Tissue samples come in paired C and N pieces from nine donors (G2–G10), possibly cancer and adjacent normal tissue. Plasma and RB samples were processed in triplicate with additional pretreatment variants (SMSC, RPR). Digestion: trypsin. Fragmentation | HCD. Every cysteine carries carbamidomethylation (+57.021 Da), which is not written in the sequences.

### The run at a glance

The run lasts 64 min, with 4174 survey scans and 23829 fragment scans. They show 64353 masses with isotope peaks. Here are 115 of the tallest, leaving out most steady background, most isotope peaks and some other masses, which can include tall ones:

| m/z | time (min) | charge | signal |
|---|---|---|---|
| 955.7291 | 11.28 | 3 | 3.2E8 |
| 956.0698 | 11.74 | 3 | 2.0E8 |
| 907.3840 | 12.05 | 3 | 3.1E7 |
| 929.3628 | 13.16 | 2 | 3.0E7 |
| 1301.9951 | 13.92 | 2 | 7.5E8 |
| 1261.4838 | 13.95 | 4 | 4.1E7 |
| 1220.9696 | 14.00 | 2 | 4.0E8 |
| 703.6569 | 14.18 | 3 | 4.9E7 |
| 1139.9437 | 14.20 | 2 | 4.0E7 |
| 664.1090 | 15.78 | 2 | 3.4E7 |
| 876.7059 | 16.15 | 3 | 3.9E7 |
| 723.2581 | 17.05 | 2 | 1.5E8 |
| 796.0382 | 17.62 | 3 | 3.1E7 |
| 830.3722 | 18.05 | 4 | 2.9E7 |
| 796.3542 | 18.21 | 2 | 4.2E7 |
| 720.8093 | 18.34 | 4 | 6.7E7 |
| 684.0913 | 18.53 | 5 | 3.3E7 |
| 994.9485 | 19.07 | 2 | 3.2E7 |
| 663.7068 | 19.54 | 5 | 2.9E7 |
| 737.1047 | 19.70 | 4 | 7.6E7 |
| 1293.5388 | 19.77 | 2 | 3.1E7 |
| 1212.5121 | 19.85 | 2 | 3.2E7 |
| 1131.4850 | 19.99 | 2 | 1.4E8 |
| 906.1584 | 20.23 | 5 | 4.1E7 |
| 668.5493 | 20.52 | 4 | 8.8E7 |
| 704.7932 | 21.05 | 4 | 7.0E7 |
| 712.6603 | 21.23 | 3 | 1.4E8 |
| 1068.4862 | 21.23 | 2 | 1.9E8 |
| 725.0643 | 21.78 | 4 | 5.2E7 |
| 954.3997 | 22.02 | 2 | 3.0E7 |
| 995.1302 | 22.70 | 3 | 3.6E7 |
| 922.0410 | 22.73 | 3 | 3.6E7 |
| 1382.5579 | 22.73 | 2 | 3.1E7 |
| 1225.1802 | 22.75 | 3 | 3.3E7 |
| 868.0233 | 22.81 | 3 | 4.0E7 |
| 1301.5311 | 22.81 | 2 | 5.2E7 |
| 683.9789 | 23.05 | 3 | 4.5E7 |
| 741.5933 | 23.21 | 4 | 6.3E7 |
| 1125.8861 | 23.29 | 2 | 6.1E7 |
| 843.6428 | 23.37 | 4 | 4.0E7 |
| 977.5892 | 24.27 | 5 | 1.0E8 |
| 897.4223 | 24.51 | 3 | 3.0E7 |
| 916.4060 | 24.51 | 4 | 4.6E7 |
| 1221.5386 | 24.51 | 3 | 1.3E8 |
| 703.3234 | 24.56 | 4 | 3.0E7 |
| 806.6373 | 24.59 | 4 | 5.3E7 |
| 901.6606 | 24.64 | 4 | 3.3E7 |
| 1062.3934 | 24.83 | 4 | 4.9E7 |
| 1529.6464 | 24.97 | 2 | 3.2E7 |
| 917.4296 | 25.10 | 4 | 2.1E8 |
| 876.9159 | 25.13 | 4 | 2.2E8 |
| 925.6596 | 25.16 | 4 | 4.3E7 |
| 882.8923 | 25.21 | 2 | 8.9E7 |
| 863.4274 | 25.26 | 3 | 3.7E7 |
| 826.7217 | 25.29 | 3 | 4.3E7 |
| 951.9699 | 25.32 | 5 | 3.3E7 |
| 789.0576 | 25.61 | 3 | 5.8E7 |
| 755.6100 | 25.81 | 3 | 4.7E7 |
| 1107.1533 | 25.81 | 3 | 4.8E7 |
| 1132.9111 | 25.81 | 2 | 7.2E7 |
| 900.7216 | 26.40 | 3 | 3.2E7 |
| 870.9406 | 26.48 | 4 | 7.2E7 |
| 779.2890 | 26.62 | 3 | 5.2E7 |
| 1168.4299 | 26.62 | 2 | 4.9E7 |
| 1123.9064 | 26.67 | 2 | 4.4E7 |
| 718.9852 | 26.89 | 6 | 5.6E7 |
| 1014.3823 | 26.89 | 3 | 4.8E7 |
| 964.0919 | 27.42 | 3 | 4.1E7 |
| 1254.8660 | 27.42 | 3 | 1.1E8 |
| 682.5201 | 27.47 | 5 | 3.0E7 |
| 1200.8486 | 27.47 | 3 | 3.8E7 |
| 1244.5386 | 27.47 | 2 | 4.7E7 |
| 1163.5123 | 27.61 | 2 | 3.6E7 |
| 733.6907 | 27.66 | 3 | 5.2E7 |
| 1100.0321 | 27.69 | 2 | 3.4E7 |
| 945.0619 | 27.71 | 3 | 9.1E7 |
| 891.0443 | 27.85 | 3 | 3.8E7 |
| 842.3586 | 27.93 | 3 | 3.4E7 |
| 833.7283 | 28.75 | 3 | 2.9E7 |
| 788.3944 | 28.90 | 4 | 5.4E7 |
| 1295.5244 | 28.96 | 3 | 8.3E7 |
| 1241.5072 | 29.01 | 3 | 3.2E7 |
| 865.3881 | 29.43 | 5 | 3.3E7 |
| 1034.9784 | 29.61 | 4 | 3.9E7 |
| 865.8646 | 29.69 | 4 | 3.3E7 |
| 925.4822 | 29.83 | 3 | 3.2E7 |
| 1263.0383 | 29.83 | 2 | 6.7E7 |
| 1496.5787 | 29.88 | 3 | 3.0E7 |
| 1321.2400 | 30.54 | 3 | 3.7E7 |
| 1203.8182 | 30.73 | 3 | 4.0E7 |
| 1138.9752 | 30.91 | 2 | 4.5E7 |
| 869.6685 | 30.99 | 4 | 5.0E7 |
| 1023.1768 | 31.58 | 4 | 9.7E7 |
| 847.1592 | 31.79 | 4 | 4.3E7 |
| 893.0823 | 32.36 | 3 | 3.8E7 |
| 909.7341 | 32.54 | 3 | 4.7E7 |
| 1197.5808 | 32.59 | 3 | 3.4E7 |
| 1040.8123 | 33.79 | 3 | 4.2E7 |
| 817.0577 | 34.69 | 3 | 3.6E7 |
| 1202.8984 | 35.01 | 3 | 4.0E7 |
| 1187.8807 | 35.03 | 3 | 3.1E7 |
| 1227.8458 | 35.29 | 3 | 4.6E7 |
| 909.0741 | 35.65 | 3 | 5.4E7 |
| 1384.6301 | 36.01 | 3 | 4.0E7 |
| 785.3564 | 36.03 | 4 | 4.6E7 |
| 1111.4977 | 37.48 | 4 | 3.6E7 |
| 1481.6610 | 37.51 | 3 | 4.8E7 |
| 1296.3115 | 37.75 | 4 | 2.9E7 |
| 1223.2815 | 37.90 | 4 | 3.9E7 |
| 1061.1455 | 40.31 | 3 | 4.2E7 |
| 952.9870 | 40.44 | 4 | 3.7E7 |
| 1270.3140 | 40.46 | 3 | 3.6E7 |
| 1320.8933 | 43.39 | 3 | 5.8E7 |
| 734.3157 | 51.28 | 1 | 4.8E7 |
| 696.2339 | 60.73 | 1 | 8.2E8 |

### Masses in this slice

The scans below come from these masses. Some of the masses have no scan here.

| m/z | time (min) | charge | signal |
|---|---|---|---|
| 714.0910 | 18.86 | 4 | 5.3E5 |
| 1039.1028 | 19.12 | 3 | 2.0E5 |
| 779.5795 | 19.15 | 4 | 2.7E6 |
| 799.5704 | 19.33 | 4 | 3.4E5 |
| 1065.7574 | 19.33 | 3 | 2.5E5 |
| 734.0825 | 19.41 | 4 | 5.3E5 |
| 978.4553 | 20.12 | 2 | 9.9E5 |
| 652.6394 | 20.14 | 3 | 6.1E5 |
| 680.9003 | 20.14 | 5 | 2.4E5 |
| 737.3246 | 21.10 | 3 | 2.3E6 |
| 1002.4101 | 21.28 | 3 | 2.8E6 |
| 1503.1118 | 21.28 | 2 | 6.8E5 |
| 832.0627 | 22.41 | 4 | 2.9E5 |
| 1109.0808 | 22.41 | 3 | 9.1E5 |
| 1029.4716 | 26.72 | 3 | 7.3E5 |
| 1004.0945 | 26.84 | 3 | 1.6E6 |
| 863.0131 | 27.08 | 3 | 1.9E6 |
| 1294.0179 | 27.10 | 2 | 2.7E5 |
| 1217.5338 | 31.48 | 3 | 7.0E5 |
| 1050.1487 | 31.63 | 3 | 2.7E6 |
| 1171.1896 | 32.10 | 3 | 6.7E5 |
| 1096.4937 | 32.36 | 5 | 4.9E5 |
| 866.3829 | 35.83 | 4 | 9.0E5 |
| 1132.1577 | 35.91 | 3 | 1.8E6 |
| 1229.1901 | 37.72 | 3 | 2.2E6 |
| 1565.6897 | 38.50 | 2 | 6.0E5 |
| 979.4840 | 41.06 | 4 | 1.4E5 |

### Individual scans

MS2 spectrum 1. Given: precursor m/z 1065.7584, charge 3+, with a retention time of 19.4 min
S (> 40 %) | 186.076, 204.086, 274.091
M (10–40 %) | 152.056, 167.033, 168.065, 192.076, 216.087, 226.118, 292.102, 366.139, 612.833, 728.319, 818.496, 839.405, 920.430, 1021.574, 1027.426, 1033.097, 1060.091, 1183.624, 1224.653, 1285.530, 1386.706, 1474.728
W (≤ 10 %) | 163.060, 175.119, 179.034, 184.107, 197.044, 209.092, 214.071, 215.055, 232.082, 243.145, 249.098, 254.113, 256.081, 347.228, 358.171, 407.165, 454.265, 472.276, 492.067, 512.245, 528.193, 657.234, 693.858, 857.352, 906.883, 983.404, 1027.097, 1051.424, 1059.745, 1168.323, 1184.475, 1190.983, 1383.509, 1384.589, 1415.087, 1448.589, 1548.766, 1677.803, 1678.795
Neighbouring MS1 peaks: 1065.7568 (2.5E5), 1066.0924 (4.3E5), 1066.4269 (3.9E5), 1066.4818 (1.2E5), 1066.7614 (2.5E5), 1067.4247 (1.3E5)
Fragment matches:
175.119	y1
512.245	y4
728.319	y6
1383.509	y12
243.145	b2
358.171	b3
1448.589	b13
857.352	b15(2+)
906.883	b16(2+)
983.404	y9-H3PO4
1184.475	y11-H3PO4
1285.530	y12-H3PO4
1384.589	y13-H3PO4
226.118	b2-NH3
1033.097	p-H3PO4(3+)
1059.745	p-H2O(3+)
1060.091	p-NH3(3+)
Candidate sequences: {"NKDQSEQETSDADQHVTSNAS[+79.9663]DSESSYR": "leaning, 80%", "NKDQSEQETSDADQHVTS[+79.9663]NASDSESSYR": "doubtful, 5%", "none of these": "doubtful, 15%"}
Too few site-determining ions to place the modification firmly.

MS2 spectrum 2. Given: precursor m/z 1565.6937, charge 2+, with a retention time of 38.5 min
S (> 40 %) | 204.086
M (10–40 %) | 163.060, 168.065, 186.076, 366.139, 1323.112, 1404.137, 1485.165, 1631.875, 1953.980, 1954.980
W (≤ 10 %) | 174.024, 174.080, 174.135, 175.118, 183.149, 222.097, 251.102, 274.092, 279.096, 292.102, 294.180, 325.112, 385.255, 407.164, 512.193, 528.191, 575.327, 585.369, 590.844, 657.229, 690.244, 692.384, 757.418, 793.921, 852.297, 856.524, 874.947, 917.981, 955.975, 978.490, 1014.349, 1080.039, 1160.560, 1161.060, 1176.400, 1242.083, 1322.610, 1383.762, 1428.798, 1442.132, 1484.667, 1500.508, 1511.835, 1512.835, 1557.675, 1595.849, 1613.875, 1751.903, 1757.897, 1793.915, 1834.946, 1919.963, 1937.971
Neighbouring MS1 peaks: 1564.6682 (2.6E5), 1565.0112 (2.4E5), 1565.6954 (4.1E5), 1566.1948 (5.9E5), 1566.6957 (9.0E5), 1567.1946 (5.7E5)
Fragment matches: nothing assigned
Candidate sequences: unidentified

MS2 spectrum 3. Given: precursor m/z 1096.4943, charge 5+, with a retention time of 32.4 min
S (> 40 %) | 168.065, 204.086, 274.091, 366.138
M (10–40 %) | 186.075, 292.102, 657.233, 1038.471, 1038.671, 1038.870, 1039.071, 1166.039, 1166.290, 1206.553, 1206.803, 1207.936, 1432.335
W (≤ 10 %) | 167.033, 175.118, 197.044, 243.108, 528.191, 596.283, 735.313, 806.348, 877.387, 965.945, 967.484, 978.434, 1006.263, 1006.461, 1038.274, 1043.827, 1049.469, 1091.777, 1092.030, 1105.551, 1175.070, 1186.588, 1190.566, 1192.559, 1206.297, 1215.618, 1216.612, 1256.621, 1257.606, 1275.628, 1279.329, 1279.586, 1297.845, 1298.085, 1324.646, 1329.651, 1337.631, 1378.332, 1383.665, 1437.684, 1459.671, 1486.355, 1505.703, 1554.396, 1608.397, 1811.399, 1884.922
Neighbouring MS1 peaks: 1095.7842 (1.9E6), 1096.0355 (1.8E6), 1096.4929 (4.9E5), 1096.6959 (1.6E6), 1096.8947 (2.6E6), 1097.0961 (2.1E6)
Fragment matches: nothing assigned
Candidate sequences: unidentified

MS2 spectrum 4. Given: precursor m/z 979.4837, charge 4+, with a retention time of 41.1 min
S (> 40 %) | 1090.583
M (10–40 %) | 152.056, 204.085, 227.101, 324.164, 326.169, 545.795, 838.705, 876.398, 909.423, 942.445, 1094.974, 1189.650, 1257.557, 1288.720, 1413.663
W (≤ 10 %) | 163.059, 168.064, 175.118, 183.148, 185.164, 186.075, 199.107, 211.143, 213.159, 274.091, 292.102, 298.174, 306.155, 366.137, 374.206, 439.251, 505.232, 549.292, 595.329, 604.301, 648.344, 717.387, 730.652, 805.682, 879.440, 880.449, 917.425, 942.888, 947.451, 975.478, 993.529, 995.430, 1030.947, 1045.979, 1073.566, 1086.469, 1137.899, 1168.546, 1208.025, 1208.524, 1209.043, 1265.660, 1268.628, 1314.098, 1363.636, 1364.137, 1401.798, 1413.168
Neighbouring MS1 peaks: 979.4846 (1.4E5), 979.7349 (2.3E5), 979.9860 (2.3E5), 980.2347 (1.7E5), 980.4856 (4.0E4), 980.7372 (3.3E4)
Fragment matches:
175.118	y1
505.232	y4
604.301	y5
717.387	y6
880.449	y7
993.529	y8
1090.583	y9
545.795	y9(2+)
1189.650	y10
595.329	y10(2+)
1288.720	y11
1401.798	y12
324.164	b3
648.344	b6
947.451	b9
995.430	b19(2+)
1030.947	b20(2+)
1094.974	b21(2+)
1208.025	b23(2+)
805.682	b23(3+)
1257.557	b24(2+)
838.705	b24(3+)
1314.098	b25(2+)
876.398	b25(3+)
1363.636	b26(2+)
909.423	b26(3+)
1413.168	b27(2+)
942.445	b27(3+)
1073.566	y9-NH3
306.155	b3-H2O
1045.979	b21-H3PO4(2+)
1086.469	b21-NH3(2+)
183.148	int LP-CO
185.164	int VI-CO
199.107	int PE-CO
211.143	int LP
213.159	int VI
227.101	int PE
298.174	int LPS
326.169	int PEV
374.206	int PLY
439.251	int PEVI
1208.524	b23(2+)+i
1364.137	b26(2+)+i
1413.663	b27(2+)+i
Candidate sequences: {"SVHPNLPSDKSQDATS[+79.9663]SSAAQPEVIVVPLYLVNTDR": "doubtful, 20%", "SVHPNLPSDKSQDATSSS[+79.9663]AAQPEVIVVPLYLVNTDR": "doubtful, 20%", "SVHPNLPSDKSQDATSS[+79.9663]SAAQPEVIVVPLYLVNTDR": "doubtful, 20%", "SVHPNLPSDKS[+79.9663]QDATSSSAAQPEVIVVPLYLVNTDR": "doubtful, 15%", "none of these": "doubtful, 25%"}
Too few site-determining ions to place the modification firmly.

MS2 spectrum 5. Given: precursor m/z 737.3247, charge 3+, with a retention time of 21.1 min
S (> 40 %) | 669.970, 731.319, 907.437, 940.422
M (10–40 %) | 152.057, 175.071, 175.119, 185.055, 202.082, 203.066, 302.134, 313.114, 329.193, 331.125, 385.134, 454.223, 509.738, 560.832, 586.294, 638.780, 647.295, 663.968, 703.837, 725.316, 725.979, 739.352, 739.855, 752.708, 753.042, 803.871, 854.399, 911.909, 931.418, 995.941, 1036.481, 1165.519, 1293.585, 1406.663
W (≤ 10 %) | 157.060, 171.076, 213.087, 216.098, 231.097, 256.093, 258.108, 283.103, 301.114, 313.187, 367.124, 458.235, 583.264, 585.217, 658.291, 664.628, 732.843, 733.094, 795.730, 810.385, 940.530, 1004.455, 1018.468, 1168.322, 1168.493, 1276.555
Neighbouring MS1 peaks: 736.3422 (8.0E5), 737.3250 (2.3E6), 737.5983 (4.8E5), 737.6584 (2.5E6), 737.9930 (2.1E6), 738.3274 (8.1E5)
Fragment matches:
175.119	y1
329.193	y3
458.235	y4
586.294	y5
810.385	y7
907.437	y8
454.223	y8(2+)
1036.481	y9
1165.519	y10
583.264	y10(2+)
1293.585	y11
647.295	y11(2+)
1406.663	y12
703.837	y12(2+)
739.352	y13(2+)
803.871	y14(2+)
854.399	y15(2+)
911.909	y16(2+)
940.422	y17(2+)
1004.455	y18(2+)
669.970	y18(3+)
203.066	b2
331.125	b3
1018.468	y9-H2O
509.738	y9-H2O(2+)
1276.555	y11-NH3
638.780	y11-NH3(2+)
931.418	y17-H2O(2+)
995.941	y18-NH3(2+)
185.055	b2-H2O
313.114	b3-H2O
175.071	a2
731.319	p-H2O(3+)
213.087	int TE-H2O
216.098	int SQ
231.097	int TE
258.108	int QE
301.114	int QGD
302.134	int TEA
313.187	int ALQ
739.855	y13(2+)+i
Candidate sequences: {"DSQGDTEALQEEPSHQEGPR": "confident, 99%"}

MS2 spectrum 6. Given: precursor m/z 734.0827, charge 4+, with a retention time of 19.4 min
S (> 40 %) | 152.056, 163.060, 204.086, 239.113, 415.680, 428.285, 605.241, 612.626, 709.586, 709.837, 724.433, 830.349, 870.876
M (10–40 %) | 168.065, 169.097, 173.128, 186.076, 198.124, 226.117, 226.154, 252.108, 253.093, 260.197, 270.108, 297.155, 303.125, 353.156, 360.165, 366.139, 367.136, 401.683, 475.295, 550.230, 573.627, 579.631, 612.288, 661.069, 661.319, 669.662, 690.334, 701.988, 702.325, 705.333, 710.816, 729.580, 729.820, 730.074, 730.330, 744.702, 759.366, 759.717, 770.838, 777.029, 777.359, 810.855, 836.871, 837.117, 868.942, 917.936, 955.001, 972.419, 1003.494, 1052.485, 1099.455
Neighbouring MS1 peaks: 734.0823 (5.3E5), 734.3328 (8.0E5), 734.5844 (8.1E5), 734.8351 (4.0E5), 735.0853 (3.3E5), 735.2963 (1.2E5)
Fragment matches:
260.197	y2
428.285	y4
724.433	y7
475.295	y9(2+)
917.936	y16(2+)
612.288	y16(3+)
1052.485	y19(2+)
701.988	y19(3+)
777.029	y21(3+)
239.113	b2
353.156	b3
605.241	b5
303.125	b5(2+)
830.349	b7
415.680	b7(2+)
1099.455	b10
550.230	b10(2+)
868.942	y16-H3PO4(2+)
1003.494	y19-H3PO4(2+)
709.586	p-H3PO4(4+)
729.580	p-H2O(4+)
729.820	p-NH3(4+)
270.108	int PGD
297.155	int PAQ
367.136	int NHD
612.626	y16(3+)+i
702.325	y19(3+)+i
709.837	p-H3PO4(4+)+i
730.074	p-NH3(4+)+i
730.330	p-NH3(4+)+2i
777.359	y21(3+)+i
Candidate sequences: {"THNHDPQPGDPNS[+79.9663]RPSS[+79.9663]PKPAQPALK": "tentative, 40%", "THNHDPQPGDPNSRPS[+79.9663]S[+79.9663]PKPAQPALK": "doubtful, 35%", "THNHDPQPGDPNS[+79.9663]RPS[+79.9663]SPKPAQPALK": "doubtful, 10%", "none of these": "doubtful, 15%"}
Too few site-determining ions to place the modification firmly.

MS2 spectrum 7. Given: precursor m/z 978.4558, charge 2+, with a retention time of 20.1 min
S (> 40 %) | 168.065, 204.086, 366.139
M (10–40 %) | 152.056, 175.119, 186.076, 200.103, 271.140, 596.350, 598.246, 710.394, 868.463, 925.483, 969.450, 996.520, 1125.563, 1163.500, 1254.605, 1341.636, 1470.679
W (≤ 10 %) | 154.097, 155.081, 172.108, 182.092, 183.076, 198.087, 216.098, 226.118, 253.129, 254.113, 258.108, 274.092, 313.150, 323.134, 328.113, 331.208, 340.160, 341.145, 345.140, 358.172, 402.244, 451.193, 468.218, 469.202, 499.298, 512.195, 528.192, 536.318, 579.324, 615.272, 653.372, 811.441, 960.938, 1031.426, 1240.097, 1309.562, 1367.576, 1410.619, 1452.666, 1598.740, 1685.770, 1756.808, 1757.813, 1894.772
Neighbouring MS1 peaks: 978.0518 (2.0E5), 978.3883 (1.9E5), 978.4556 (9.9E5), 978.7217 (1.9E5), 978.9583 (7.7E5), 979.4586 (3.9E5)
Fragment matches:
175.119	y1
331.208	y3
402.244	y4
499.298	y5
596.350	y6
653.372	y7
710.394	y8
811.441	y9
868.463	y10
925.483	y11
996.520	y12
1125.563	y13
1254.605	y14
1341.636	y15
1470.679	y16
1598.740	y17
1685.770	y18
1756.808	y19
200.103	b2
271.140	b3
358.172	b4
615.272	b6
1031.426	b10
579.324	y6-NH3
1452.666	y16-H2O
182.092	b2-H2O
183.076	b2-NH3
253.129	b3-H2O
254.113	b3-NH3
340.160	b4-H2O
341.145	b4-NH3
468.218	b5-H2O
469.202	b5-NH3
598.246	b6-NH3
172.108	a2
969.450	p-H2O(2+)
155.081	int GP
198.087	int SQ-H2O
216.098	int SQ
226.118	int PAG
258.108	int QE
313.150	int TGGP
345.140	int SQE
1757.813	y19+i
Candidate sequences: {"QAASQESEEAGGTGGPPAGVR": "confident, 99%"}

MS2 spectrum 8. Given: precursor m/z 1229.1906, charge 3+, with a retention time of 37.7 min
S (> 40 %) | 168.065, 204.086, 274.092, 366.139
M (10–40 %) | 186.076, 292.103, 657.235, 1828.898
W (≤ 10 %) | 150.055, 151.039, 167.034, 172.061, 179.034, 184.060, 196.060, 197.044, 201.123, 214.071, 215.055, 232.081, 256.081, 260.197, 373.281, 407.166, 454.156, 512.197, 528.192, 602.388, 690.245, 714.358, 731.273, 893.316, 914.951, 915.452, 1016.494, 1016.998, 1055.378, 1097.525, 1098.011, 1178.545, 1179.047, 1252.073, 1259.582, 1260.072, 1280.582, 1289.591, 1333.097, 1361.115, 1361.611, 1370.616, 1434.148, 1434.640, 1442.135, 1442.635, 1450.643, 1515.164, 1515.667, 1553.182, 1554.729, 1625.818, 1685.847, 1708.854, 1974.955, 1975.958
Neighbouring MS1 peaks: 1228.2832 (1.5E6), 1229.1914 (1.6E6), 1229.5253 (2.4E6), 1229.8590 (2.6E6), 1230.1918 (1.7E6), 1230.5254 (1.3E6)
Fragment matches:
260.197	y2
373.281	y3
602.388	y5
201.123	a2
168.065	ox HexNAc-2H2O
186.076	ox HexNAc-H2O
204.086	ox HexNAc
274.092	ox NeuAc-H2O
292.103	ox NeuAc
366.139	ox HexHexNAc
512.197	ox HexHexNAcFuc
528.192	ox Hex2HexNAc
657.235	ox HexHexNAcNeuAc
914.951	Y1(2+)
1016.494	Y2(2+)
1097.525	Y3(2+)
1178.545	Y4(2+)
1259.582	Y5(2+)
1625.818	Y0
1828.898	Y1
1974.955	Y1+Fuc
915.452	Y1(2+)+i
1016.998	Y2(2+)+i
1179.047	Y4(2+)+i
1975.958	Y1+Fuc+i
Candidate sequences: {"DLSTFSQN[+2059.7349]MTQIIK": "fairly confident, 90%"}

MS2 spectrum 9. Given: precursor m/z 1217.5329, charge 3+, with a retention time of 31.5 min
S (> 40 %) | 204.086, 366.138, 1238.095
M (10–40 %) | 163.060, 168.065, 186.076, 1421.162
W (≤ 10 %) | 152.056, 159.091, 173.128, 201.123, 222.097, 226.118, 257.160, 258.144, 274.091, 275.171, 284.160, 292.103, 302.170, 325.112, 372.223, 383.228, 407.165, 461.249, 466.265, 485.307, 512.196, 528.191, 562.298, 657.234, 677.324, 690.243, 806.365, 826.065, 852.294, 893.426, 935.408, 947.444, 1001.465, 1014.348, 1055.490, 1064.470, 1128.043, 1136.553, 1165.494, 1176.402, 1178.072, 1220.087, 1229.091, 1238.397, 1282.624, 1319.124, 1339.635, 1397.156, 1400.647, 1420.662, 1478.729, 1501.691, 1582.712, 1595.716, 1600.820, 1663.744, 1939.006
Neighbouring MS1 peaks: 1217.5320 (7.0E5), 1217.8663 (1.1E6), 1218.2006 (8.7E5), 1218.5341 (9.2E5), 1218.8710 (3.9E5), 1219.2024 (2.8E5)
Fragment matches:
275.171	y2
461.249	y3
562.298	y4
677.324	y5
806.365	y6
935.408	y7
1165.494	y9
201.123	b2
302.170	b3
257.160	y2-H2O
258.144	y2-NH3
1582.712	y13-H2O
284.160	b3-H2O
383.228	b4-H2O
173.128	a2
168.065	ox HexNAc-2H2O
186.076	ox HexNAc-H2O
204.086	ox HexNAc
366.138	ox HexHexNAc
528.191	ox Hex2HexNAc
893.426	Y2(3+)
947.444	Y3(3+)
1001.465	Y4(3+)
1136.553	Y0(2+)
1238.095	Y1(2+)
1339.635	Y2(2+)
1420.662	Y3(2+)
1501.691	Y4(2+)
159.091	W immonium
1421.162	Y3(2+)+i
Candidate sequences: {"SITVTLGAHNITEEEDTWQK, glycosylated (about 1378 Da of glycan, composition uncertain)": "fairly confident, 90%"}

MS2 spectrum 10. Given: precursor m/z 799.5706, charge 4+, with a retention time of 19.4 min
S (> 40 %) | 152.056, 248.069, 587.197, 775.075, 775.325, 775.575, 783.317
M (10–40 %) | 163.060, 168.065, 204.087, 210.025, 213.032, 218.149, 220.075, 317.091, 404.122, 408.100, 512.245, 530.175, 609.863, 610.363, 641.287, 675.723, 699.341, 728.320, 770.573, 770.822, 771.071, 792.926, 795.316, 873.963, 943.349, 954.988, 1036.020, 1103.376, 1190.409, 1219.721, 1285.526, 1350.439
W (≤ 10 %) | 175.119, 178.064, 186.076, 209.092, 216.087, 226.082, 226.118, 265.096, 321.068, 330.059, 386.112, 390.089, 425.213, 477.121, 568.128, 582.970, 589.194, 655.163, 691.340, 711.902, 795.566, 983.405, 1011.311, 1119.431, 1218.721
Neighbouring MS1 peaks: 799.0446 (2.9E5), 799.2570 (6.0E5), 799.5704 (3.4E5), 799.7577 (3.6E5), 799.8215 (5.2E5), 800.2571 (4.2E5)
Fragment matches:
175.119	y1
425.213	y3
512.245	y4
641.287	y5
728.320	y6
983.405	y9-H3PO4
1285.526	y12-H3PO4
226.118	b2-NH3
775.075	p-H3PO4(4+)
795.316	p-NH3(4+)
775.325	p-H3PO4(4+)+i
775.575	p-H3PO4(4+)+2i
795.566	p-NH3(4+)+i
Candidate sequences: {"NKDQSEQETSDADQHVTSNAS[+79.9663]DSESSYR": "leaning, 65%", "NKDQS[+79.9663]EQETSDADQHVTSNASDSESSYR": "doubtful, 5%", "NKDQSEQETSDADQHVTS[+79.9663]NASDSESSYR": "doubtful, 5%", "none of these": "doubtful, 25%"}
Too few site-determining ions to place the modification firmly.

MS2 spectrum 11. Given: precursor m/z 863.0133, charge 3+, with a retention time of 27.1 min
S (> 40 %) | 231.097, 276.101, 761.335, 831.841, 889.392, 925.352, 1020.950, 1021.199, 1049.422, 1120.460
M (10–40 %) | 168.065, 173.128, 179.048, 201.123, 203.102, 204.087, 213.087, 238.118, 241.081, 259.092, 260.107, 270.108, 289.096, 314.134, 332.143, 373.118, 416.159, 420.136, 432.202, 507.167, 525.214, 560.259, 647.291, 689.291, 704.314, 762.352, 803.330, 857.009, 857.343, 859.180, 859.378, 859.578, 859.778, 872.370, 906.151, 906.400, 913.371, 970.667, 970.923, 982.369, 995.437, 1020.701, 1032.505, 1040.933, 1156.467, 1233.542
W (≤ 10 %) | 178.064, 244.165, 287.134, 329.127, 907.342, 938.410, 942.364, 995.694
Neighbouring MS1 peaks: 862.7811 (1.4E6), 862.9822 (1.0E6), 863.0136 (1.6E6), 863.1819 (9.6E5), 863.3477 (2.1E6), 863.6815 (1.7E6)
Fragment matches:
179.048	y1
276.101	y2
432.202	y3
560.259	y4
647.291	y5
704.314	y6
761.335	y7
889.392	y8
1049.422	y9
525.214	y9(2+)
1120.460	y10
1233.542	y11
803.330	y14(2+)
831.841	y15(2+)
913.371	y16(2+)
1040.933	y19(2+)
260.107	b2
420.136	b3
507.167	b4
925.352	b8
982.369	b9
1156.467	b21(2+)
872.370	y8-NH3
907.342	b8-H2O
857.009	p-H2O(3+)
857.343	p-NH3(3+)
213.087	int PD
270.108	int GPD
289.096	int CQ
373.118	int PDC
Candidate sequences: {"VCCSPGTYGPDCLACQGGSQRPC": "confident, 99%"}

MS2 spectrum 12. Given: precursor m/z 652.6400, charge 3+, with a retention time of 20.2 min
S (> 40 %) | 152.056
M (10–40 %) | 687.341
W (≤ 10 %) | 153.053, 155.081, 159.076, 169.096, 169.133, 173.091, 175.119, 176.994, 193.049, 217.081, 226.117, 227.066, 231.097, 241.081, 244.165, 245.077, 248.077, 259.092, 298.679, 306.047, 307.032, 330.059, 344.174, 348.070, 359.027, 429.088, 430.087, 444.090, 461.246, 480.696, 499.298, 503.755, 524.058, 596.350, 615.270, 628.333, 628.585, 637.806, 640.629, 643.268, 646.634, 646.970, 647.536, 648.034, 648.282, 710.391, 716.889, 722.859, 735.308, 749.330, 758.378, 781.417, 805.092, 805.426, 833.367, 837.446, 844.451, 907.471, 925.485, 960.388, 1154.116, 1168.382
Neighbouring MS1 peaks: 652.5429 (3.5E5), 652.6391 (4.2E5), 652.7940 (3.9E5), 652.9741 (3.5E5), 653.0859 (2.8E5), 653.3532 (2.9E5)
Same neutral mass as scan 7, at another charge and at about the same time. Shared peaks include scan 7's b6, y1, y5, y6, y8 and y11.
Fragment matches:
175.119	y1
499.298	y5
596.350	y6
298.679	y6(2+)
710.391	y8
925.485	y11
615.270	b6
960.388	b9
907.471	y11-H2O
646.634	p-H2O(3+)
646.970	p-NH3(3+)
Candidate sequences: {"QAASQESEEAGGTGGPPAGVR": "fairly confident, 90%"}

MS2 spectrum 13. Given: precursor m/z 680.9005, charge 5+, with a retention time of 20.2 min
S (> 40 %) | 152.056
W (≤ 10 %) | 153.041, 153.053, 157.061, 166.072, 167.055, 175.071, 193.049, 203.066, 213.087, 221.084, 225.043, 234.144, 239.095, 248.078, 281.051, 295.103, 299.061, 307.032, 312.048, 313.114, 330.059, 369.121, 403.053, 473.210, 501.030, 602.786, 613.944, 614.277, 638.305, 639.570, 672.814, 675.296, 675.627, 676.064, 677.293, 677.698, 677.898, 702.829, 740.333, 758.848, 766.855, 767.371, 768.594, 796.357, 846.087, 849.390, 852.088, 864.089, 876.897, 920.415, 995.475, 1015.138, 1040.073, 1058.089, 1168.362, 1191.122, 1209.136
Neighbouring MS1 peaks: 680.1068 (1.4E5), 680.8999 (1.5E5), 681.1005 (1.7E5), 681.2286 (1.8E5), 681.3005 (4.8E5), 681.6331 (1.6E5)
Fragment matches:
767.371	y7
995.475	y9
203.066	b2
920.415	y17-H2O(2+)
313.114	b3-H2O
175.071	a2
677.293	p-H2O(5+)
Candidate sequences: {"SDQEEAEGPRAEEDKPDGQAHEPMPDSHVGR": "tentative, 60%", "none of these": "tentative, 40%"}

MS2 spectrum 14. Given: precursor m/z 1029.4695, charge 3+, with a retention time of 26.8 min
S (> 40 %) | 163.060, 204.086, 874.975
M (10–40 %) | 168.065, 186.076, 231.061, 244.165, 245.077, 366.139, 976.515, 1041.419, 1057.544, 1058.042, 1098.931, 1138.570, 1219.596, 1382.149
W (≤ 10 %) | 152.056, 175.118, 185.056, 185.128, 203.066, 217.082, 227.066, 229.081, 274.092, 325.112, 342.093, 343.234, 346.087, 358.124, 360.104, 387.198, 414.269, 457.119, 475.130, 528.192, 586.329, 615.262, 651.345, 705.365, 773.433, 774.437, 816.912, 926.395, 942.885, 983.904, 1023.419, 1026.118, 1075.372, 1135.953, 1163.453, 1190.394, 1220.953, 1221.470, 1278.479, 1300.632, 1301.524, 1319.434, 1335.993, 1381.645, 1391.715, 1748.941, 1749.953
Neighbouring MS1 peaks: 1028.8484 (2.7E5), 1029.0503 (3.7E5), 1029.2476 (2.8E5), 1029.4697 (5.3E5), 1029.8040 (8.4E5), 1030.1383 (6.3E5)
Fragment matches:
244.165	y2
774.437	y7
976.515	y9
168.065	ox HexNAc-2H2O
186.076	ox HexNAc-H2O
204.086	ox HexNAc
366.139	ox HexHexNAc
528.192	ox Hex2HexNAc
651.345	Y2(3+)
705.365	Y3(3+)
773.433	Y0(2+)
874.975	Y1(2+)
1057.544	Y3(2+)
1138.570	Y4(2+)
1219.596	Y5(2+)
1748.941	Y1
1058.042	Y3(2+)+i
1749.953	Y1+i
Candidate sequences: {"KNLTLMATTSQLPK, glycosylated (about 1541 Da of glycan, composition uncertain)": "fairly confident, 90%"}

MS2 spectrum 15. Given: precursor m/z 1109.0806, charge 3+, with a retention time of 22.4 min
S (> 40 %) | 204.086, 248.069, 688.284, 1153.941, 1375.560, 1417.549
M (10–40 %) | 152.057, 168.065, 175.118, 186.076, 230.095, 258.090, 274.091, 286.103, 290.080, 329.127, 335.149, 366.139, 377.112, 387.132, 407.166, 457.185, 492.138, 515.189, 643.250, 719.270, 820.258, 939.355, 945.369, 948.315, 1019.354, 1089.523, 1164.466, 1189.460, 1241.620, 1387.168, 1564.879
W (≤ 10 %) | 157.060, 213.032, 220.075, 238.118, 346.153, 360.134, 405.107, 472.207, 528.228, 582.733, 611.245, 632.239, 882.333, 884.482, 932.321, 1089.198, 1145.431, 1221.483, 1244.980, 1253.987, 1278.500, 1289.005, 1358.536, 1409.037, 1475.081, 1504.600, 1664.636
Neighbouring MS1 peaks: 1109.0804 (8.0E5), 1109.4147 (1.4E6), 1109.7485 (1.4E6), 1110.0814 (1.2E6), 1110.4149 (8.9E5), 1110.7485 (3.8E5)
Fragment matches:
175.118	y1
335.149	y2
472.207	y3
632.239	y4
719.270	y5
882.333	y6
939.355	y7
1164.466	y9
582.733	y9(2+)
1221.483	y10
611.245	y10(2+)
1278.500	y11
1375.560	y12
688.284	y12(2+)
1504.600	y13
1664.636	y14
1153.941	y19(2+)
1189.460	y20(2+)
1289.005	y22(2+)
1417.549	y24(2+)
248.069	b2
377.112	b3
492.138	b4
820.258	b7
948.315	b8
1019.354	b9
1358.536	y12-NH3
1145.431	y19-NH3(2+)
1244.980	y21-NH3(2+)
1409.037	y24-NH3(2+)
220.075	a2
230.095	int PC-CO
258.090	int PC
290.080	int CE
329.127	int PCA
360.134	int CAQ
387.132	int PCE
405.107	int CED
457.185	int PCAQ
515.189	int PCEQ
643.250	int PCEQQ
Candidate sequences: {"SCEDPCAQAPCEQQCEPGGPQGYSCHCR": "confident, 99%"}

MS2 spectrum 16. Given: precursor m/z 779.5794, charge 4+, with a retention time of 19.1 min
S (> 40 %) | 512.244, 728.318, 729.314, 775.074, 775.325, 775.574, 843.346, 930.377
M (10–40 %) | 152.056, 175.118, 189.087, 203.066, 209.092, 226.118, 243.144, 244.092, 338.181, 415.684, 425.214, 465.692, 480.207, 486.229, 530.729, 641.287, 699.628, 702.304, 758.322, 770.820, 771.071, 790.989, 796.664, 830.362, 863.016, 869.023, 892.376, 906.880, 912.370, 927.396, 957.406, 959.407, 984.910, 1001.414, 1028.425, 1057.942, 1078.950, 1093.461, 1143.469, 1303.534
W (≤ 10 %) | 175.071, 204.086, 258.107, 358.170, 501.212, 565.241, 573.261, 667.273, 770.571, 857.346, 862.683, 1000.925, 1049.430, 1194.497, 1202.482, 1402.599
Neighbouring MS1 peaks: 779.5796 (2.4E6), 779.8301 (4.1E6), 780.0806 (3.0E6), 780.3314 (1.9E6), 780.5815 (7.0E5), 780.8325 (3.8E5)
Fragment matches:
175.118	y1
338.181	y2
425.214	y3
512.244	y4
641.287	y5
728.318	y6
843.346	y7
930.377	y8
465.692	y8(2+)
1001.414	y9
501.212	y9(2+)
1202.482	y11
1303.534	y12
1402.599	y13
927.396	y17(2+)
984.910	y18(2+)
1028.425	y19(2+)
1078.950	y20(2+)
1143.469	y21(2+)
243.144	b2
358.170	b3
486.229	b4
573.261	b5
702.304	b6
830.362	b7
415.684	b7(2+)
959.407	b8
480.207	b8(2+)
530.729	b9(2+)
667.273	b12(2+)
857.346	b15(2+)
906.880	b16(2+)
957.406	b17(2+)
1000.925	b18(2+)
1057.942	b19(2+)
1093.461	b20(2+)
729.314	b20(3+)
758.322	b21(3+)
1194.497	b22(2+)
796.664	b22(3+)
912.370	y8-H2O
226.118	b2-NH3
565.241	b10-H2O(2+)
1049.430	b19-NH3(2+)
775.074	p-H2O(4+)
775.325	p-NH3(4+)
175.071	int SS
189.087	int TS
203.066	int SD
244.092	int DQ
258.107	int EQ
775.574	p-NH3(4+)+i
Candidate sequences: {"NKDQSEQETSDADQHVTSNASDSESSYR": "confident, 99%"}

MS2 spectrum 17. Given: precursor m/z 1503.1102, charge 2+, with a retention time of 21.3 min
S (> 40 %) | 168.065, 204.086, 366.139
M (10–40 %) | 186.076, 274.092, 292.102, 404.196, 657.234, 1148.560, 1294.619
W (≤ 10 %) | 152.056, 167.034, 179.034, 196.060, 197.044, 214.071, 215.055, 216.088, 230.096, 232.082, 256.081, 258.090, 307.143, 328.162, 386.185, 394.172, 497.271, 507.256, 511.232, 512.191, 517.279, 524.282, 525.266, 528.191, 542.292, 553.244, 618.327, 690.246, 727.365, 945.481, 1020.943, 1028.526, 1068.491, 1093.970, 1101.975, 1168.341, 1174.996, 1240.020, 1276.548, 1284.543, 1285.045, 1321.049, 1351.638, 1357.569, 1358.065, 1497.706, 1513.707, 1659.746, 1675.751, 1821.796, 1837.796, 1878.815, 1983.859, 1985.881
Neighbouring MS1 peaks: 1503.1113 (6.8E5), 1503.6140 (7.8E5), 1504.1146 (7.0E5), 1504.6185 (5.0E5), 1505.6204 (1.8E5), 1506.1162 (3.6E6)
Fragment matches:
307.143	y2
404.196	y3
517.279	y4
618.327	y5
328.162	b4
542.292	b6
386.185	y3-H2O
524.282	b6-H2O
525.266	b6-NH3
168.065	ox HexNAc-2H2O
186.076	ox HexNAc-H2O
204.086	ox HexNAc
274.092	ox NeuAc-H2O
292.102	ox NeuAc
366.139	ox HexHexNAc
512.191	ox HexHexNAcFuc
528.191	ox Hex2HexNAc
657.234	ox HexHexNAcNeuAc
945.481	Y0
1148.560	Y1
1294.619	Y1+Fuc
1351.638	Y2
1497.706	Y2+Fuc
1675.751	Y4
1837.796	Y5
230.096	int PC-CO
258.090	int PC
Candidate sequences: {"GGN[+2059.7349]VTLPCK": "fairly confident, 90%"}

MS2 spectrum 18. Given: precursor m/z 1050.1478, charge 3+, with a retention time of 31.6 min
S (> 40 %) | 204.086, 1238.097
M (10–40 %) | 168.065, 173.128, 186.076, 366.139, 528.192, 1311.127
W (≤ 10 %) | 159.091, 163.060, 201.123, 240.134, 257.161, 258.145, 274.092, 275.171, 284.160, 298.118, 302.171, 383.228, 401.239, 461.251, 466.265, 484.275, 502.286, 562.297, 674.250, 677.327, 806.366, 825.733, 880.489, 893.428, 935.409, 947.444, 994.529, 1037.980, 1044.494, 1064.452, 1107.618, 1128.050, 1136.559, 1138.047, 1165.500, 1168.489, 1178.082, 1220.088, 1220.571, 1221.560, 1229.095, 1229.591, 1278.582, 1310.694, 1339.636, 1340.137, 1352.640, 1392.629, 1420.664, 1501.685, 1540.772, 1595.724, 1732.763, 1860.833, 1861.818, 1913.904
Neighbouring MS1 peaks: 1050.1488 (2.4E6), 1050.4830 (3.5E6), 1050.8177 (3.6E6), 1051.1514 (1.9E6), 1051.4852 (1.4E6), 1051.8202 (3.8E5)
Fragment matches:
275.171	y2
461.251	y3
562.297	y4
677.327	y5
806.366	y6
935.409	y7
1064.452	y8
1165.500	y9
1278.582	y10
1392.629	y11
201.123	b2
302.171	b3
401.239	b4
502.286	b5
880.489	b9
994.529	b10
1107.618	b11
257.161	y2-H2O
258.145	y2-NH3
284.160	b3-H2O
383.228	b4-H2O
484.275	b5-H2O
173.128	a2
168.065	ox HexNAc-2H2O
186.076	ox HexNAc-H2O
204.086	ox HexNAc
366.139	ox HexHexNAc
528.192	ox Hex2HexNAc
825.733	Y1(3+)
893.428	Y2(3+)
947.444	Y3(3+)
1136.559	Y0(2+)
1238.097	Y1(2+)
1311.127	Y1+Fuc(2+)
1339.636	Y2(2+)
1420.664	Y3(2+)
1501.685	Y4(2+)
159.091	W immonium
1340.137	Y2(2+)+i
Candidate sequences: {"SITVTLGAHN[+876.3223]ITEEEDTWQK": "fairly confident, 90%"}

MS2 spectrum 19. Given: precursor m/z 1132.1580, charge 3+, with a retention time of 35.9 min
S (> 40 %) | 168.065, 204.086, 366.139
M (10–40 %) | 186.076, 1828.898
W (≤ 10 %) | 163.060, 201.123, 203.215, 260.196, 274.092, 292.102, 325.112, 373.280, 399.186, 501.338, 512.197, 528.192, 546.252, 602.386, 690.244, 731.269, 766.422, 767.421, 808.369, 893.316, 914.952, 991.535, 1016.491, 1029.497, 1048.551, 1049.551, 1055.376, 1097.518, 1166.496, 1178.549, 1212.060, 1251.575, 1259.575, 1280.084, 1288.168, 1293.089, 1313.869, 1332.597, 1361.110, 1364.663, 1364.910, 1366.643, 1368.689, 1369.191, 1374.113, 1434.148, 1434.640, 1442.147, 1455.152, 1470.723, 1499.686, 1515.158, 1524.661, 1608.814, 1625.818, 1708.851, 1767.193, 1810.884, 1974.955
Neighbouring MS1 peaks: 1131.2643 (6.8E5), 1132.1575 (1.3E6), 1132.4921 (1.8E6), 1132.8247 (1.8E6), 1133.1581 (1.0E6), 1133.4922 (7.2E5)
Fragment matches:
260.196	y2
373.280	y3
501.338	y4
602.386	y5
399.186	b4-H2O
546.252	b5-H2O
201.123	a2
168.065	ox HexNAc-2H2O
186.076	ox HexNAc-H2O
204.086	ox HexNAc
366.139	ox HexHexNAc
512.197	ox HexHexNAcFuc
528.192	ox Hex2HexNAc
914.952	Y1(2+)
1016.491	Y2(2+)
1097.518	Y3(2+)
1178.549	Y4(2+)
1259.575	Y5(2+)
1625.818	Y0
1828.898	Y1
1974.955	Y1+Fuc
Candidate sequences: {"DLSTFSQNMTQIIK, glycosylated (about 1769 Da of glycan, composition uncertain)": "fairly confident, 90%"}

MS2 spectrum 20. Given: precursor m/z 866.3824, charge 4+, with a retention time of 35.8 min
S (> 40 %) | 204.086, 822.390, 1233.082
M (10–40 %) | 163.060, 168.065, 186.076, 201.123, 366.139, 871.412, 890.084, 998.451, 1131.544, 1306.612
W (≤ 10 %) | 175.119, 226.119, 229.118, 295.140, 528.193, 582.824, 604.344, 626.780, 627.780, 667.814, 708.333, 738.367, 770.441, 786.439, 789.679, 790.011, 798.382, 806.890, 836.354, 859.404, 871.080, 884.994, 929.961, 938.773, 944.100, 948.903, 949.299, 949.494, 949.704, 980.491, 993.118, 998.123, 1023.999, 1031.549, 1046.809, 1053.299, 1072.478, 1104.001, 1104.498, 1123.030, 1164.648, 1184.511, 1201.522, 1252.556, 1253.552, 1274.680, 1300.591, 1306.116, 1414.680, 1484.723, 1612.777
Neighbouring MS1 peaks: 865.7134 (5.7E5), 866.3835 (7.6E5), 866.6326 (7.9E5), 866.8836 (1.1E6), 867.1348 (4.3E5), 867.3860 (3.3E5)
Fragment matches:
175.119	y1
836.354	y6
1072.478	y8
1201.522	y9
1300.591	y10
1484.723	y12
1612.777	y13
806.890	y13(2+)
929.961	y15(2+)
980.491	y16(2+)
1023.999	y17(2+)
1184.511	y9-NH3
798.382	y13-NH3(2+)
168.065	ox HexNAc-2H2O
186.076	ox HexNAc-H2O
204.086	ox HexNAc
366.139	ox HexHexNAc
528.193	ox Hex2HexNAc
667.814	Y2(4+)
708.333	Y3(4+)
822.390	Y1(3+)
871.080	Y1+Fuc(3+)
890.084	Y2(3+)
938.773	Y2+Fuc(3+)
944.100	Y3(3+)
998.123	Y4(3+)
1131.544	Y0(2+)
1233.082	Y1(2+)
1306.116	Y1+Fuc(2+)
201.123	int VE-CO
229.118	int VE
871.412	Y1+Fuc(3+)+i
998.451	Y4(3+)+i
1306.612	Y1+Fuc(2+)+i
Candidate sequences: {"TN[+1200.4280]STFVQALVEHVKEECDR": "fairly confident, 90%"}

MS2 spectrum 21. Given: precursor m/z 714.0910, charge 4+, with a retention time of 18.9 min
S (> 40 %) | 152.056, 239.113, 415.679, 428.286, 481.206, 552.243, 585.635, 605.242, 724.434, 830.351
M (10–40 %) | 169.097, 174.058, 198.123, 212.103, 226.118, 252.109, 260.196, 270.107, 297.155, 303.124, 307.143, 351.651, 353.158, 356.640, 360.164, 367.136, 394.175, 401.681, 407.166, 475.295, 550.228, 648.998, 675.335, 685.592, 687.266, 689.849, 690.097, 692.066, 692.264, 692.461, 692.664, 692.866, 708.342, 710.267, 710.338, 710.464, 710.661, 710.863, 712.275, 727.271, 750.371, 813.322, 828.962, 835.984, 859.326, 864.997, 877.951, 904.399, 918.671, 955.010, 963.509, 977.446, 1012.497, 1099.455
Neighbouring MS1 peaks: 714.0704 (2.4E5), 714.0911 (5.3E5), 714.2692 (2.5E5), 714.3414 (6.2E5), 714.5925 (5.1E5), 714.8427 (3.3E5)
Fragment matches:
260.196	y2
428.286	y4
724.434	y7
475.295	y9(2+)
877.951	y16(2+)
585.635	y16(3+)
1012.497	y19(2+)
675.335	y19(3+)
750.371	y21(3+)
239.113	b2
353.158	b3
605.242	b5
303.124	b5(2+)
351.651	b6(2+)
830.351	b7
415.679	b7(2+)
1099.455	b10
550.228	b10(2+)
828.962	y16-H3PO4(2+)
963.509	y19-H3PO4(2+)
813.322	b7-NH3
407.166	b7-NH3(2+)
169.097	int PA
198.123	int PQ-CO
212.103	int PN
226.118	int PQ
252.109	int HN
270.107	int PGD
297.155	int PAQ
367.136	int NHD
481.206	int PGDPN
Candidate sequences: {"THNHDPQPGDPNSRPSS[+79.9663]PKPAQPALK": "tentative, 50%", "THNHDPQPGDPNS[+79.9663]RPSSPKPAQPALK": "doubtful, 20%", "THNHDPQPGDPNSRPS[+79.9663]SPKPAQPALK": "doubtful, 15%"}
Too few site-determining ions to place the modification firmly.

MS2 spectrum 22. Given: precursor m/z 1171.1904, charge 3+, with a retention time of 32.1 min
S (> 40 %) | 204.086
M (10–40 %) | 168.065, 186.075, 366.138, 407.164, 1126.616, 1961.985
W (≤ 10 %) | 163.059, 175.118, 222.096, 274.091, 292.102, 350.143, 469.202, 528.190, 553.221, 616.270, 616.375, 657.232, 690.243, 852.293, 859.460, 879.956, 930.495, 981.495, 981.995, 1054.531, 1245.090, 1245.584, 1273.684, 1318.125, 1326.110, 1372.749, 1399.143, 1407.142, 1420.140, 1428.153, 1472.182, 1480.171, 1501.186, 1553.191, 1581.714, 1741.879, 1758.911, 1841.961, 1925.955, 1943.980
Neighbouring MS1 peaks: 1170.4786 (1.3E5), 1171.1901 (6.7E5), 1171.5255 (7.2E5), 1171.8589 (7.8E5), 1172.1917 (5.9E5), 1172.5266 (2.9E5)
Fragment matches:
175.118	y1
616.375	y5
859.460	y8
930.495	y9
1126.616	y11
1273.684	y12
1372.749	y13
469.202	b6-NH3
616.270	b7-NH3
168.065	ox HexNAc-2H2O
186.075	ox HexNAc-H2O
204.086	ox HexNAc
366.138	ox HexHexNAc
528.190	ox Hex2HexNAc
879.956	Y0(2+)
981.495	Y1(2+)
1054.531	Y1+Fuc(2+)
1245.090	Y4(2+)
1326.110	Y5(2+)
1758.911	Y0
1961.985	Y1
981.995	Y1(2+)+i
1245.584	Y4(2+)+i
Candidate sequences: {"NGSGAVFPVAGADVQTLR, glycosylated (about 1753 Da of glycan, composition uncertain)": "fairly confident, 90%"}

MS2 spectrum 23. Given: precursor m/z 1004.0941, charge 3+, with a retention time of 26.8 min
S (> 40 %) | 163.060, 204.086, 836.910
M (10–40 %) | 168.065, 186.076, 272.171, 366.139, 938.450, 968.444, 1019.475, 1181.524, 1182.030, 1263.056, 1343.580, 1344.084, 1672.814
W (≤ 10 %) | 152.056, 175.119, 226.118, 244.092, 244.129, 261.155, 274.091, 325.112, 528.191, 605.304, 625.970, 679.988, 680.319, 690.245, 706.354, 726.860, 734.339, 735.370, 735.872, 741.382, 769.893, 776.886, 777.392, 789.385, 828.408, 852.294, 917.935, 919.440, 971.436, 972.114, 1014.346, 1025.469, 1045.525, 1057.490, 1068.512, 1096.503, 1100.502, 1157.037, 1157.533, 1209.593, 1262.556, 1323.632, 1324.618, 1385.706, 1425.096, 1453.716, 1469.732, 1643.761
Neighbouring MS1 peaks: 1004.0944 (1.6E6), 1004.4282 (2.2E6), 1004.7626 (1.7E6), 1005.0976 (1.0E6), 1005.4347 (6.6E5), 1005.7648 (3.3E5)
Fragment matches:
261.155	y2
605.304	b5
706.354	b6
968.444	b8
1025.469	b9
1096.503	b10
1209.593	b11
1323.632	b12
244.129	y2-NH3
1068.512	a10
168.065	ox HexNAc-2H2O
186.076	ox HexNAc-H2O
204.086	ox HexNAc
366.139	ox HexHexNAc
528.191	ox Hex2HexNAc
625.970	Y2(3+)
679.988	Y3(3+)
735.370	Y0(2+)
836.910	Y1(2+)
938.450	Y2(2+)
1019.475	Y3(2+)
1100.502	Y4(2+)
1181.524	Y5(2+)
1469.732	Y0
1672.814	Y1
244.092	int DGA
680.319	Y3(3+)+i
735.872	Y0(2+)+i
1182.030	Y5(2+)+i
Candidate sequences: {"GRDIYTFDGALNK carrying about 1541 Da of N-glycan of unsettled composition": "fairly confident, 90%"}

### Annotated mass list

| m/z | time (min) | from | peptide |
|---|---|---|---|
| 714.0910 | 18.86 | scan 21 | THNHDPQPGDPNSRPSS[+79.9663]PKPAQPALK (site uncertain) |
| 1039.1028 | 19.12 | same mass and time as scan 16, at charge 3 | NKDQSEQETSDADQHVTSNASDSESSYR |
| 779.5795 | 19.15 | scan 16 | NKDQSEQETSDADQHVTSNASDSESSYR |
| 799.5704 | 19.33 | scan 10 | NKDQSEQETSDADQHVTSNAS[+79.9663]DSESSYR (uncertain) |
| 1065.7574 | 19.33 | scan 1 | NKDQSEQETSDADQHVTSNAS[+79.9663]DSESSYR (site uncertain) |
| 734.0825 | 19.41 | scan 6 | THNHDPQPGDPNS[+79.9663]RPSS[+79.9663]PKPAQPALK (site uncertain) |
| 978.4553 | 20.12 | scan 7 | QAASQESEEAGGTGGPPAGVR |
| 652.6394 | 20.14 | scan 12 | QAASQESEEAGGTGGPPAGVR |
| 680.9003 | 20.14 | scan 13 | SDQEEAEGPRAEEDKPDGQAHEPMPDSHVGR (uncertain) |
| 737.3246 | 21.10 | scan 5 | DSQGDTEALQEEPSHQEGPR |
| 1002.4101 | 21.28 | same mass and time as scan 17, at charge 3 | GGN[+2059.7349]VTLPCK |
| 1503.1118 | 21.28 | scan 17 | GGN[+2059.7349]VTLPCK |
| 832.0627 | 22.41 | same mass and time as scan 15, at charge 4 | SCEDPCAQAPCEQQCEPGGPQGYSCHCR |
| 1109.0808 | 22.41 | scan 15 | SCEDPCAQAPCEQQCEPGGPQGYSCHCR |
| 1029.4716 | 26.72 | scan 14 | KNLTLMATTSQLPK, glycosylated (about 1541 Da of glycan, composition uncertain) |
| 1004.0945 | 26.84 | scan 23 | GRDIYTFDGALNK plus an N-glycan near 1541 Da; its composition is open |
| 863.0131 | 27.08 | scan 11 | VCCSPGTYGPDCLACQGGSQRPC |
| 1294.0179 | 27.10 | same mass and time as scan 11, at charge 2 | VCCSPGTYGPDCLACQGGSQRPC |
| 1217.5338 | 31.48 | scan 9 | SITVTLGAHNITEEEDTWQK plus an N-glycan near 1378 Da; its composition is open |
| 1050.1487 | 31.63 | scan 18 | SITVTLGAHN[+876.3223]ITEEEDTWQK |
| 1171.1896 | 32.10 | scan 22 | NGSGAVFPVAGADVQTLR carrying about 1753 Da of N-glycan of unsettled composition |
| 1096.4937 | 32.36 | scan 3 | unassigned |
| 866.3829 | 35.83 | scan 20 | TN[+1200.4280]STFVQALVEHVKEECDR |
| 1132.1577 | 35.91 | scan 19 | DLSTFSQNMTQIIK plus an N-glycan near 1769 Da; its composition is open |
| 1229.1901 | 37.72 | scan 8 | DLSTFSQN[+2059.7349]MTQIIK |
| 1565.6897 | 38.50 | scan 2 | unassigned |
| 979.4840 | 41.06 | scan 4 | SVHPNLPSDKSQDATS[+79.9663]SSAAQPEVIVVPLYLVNTDR (only a guess) |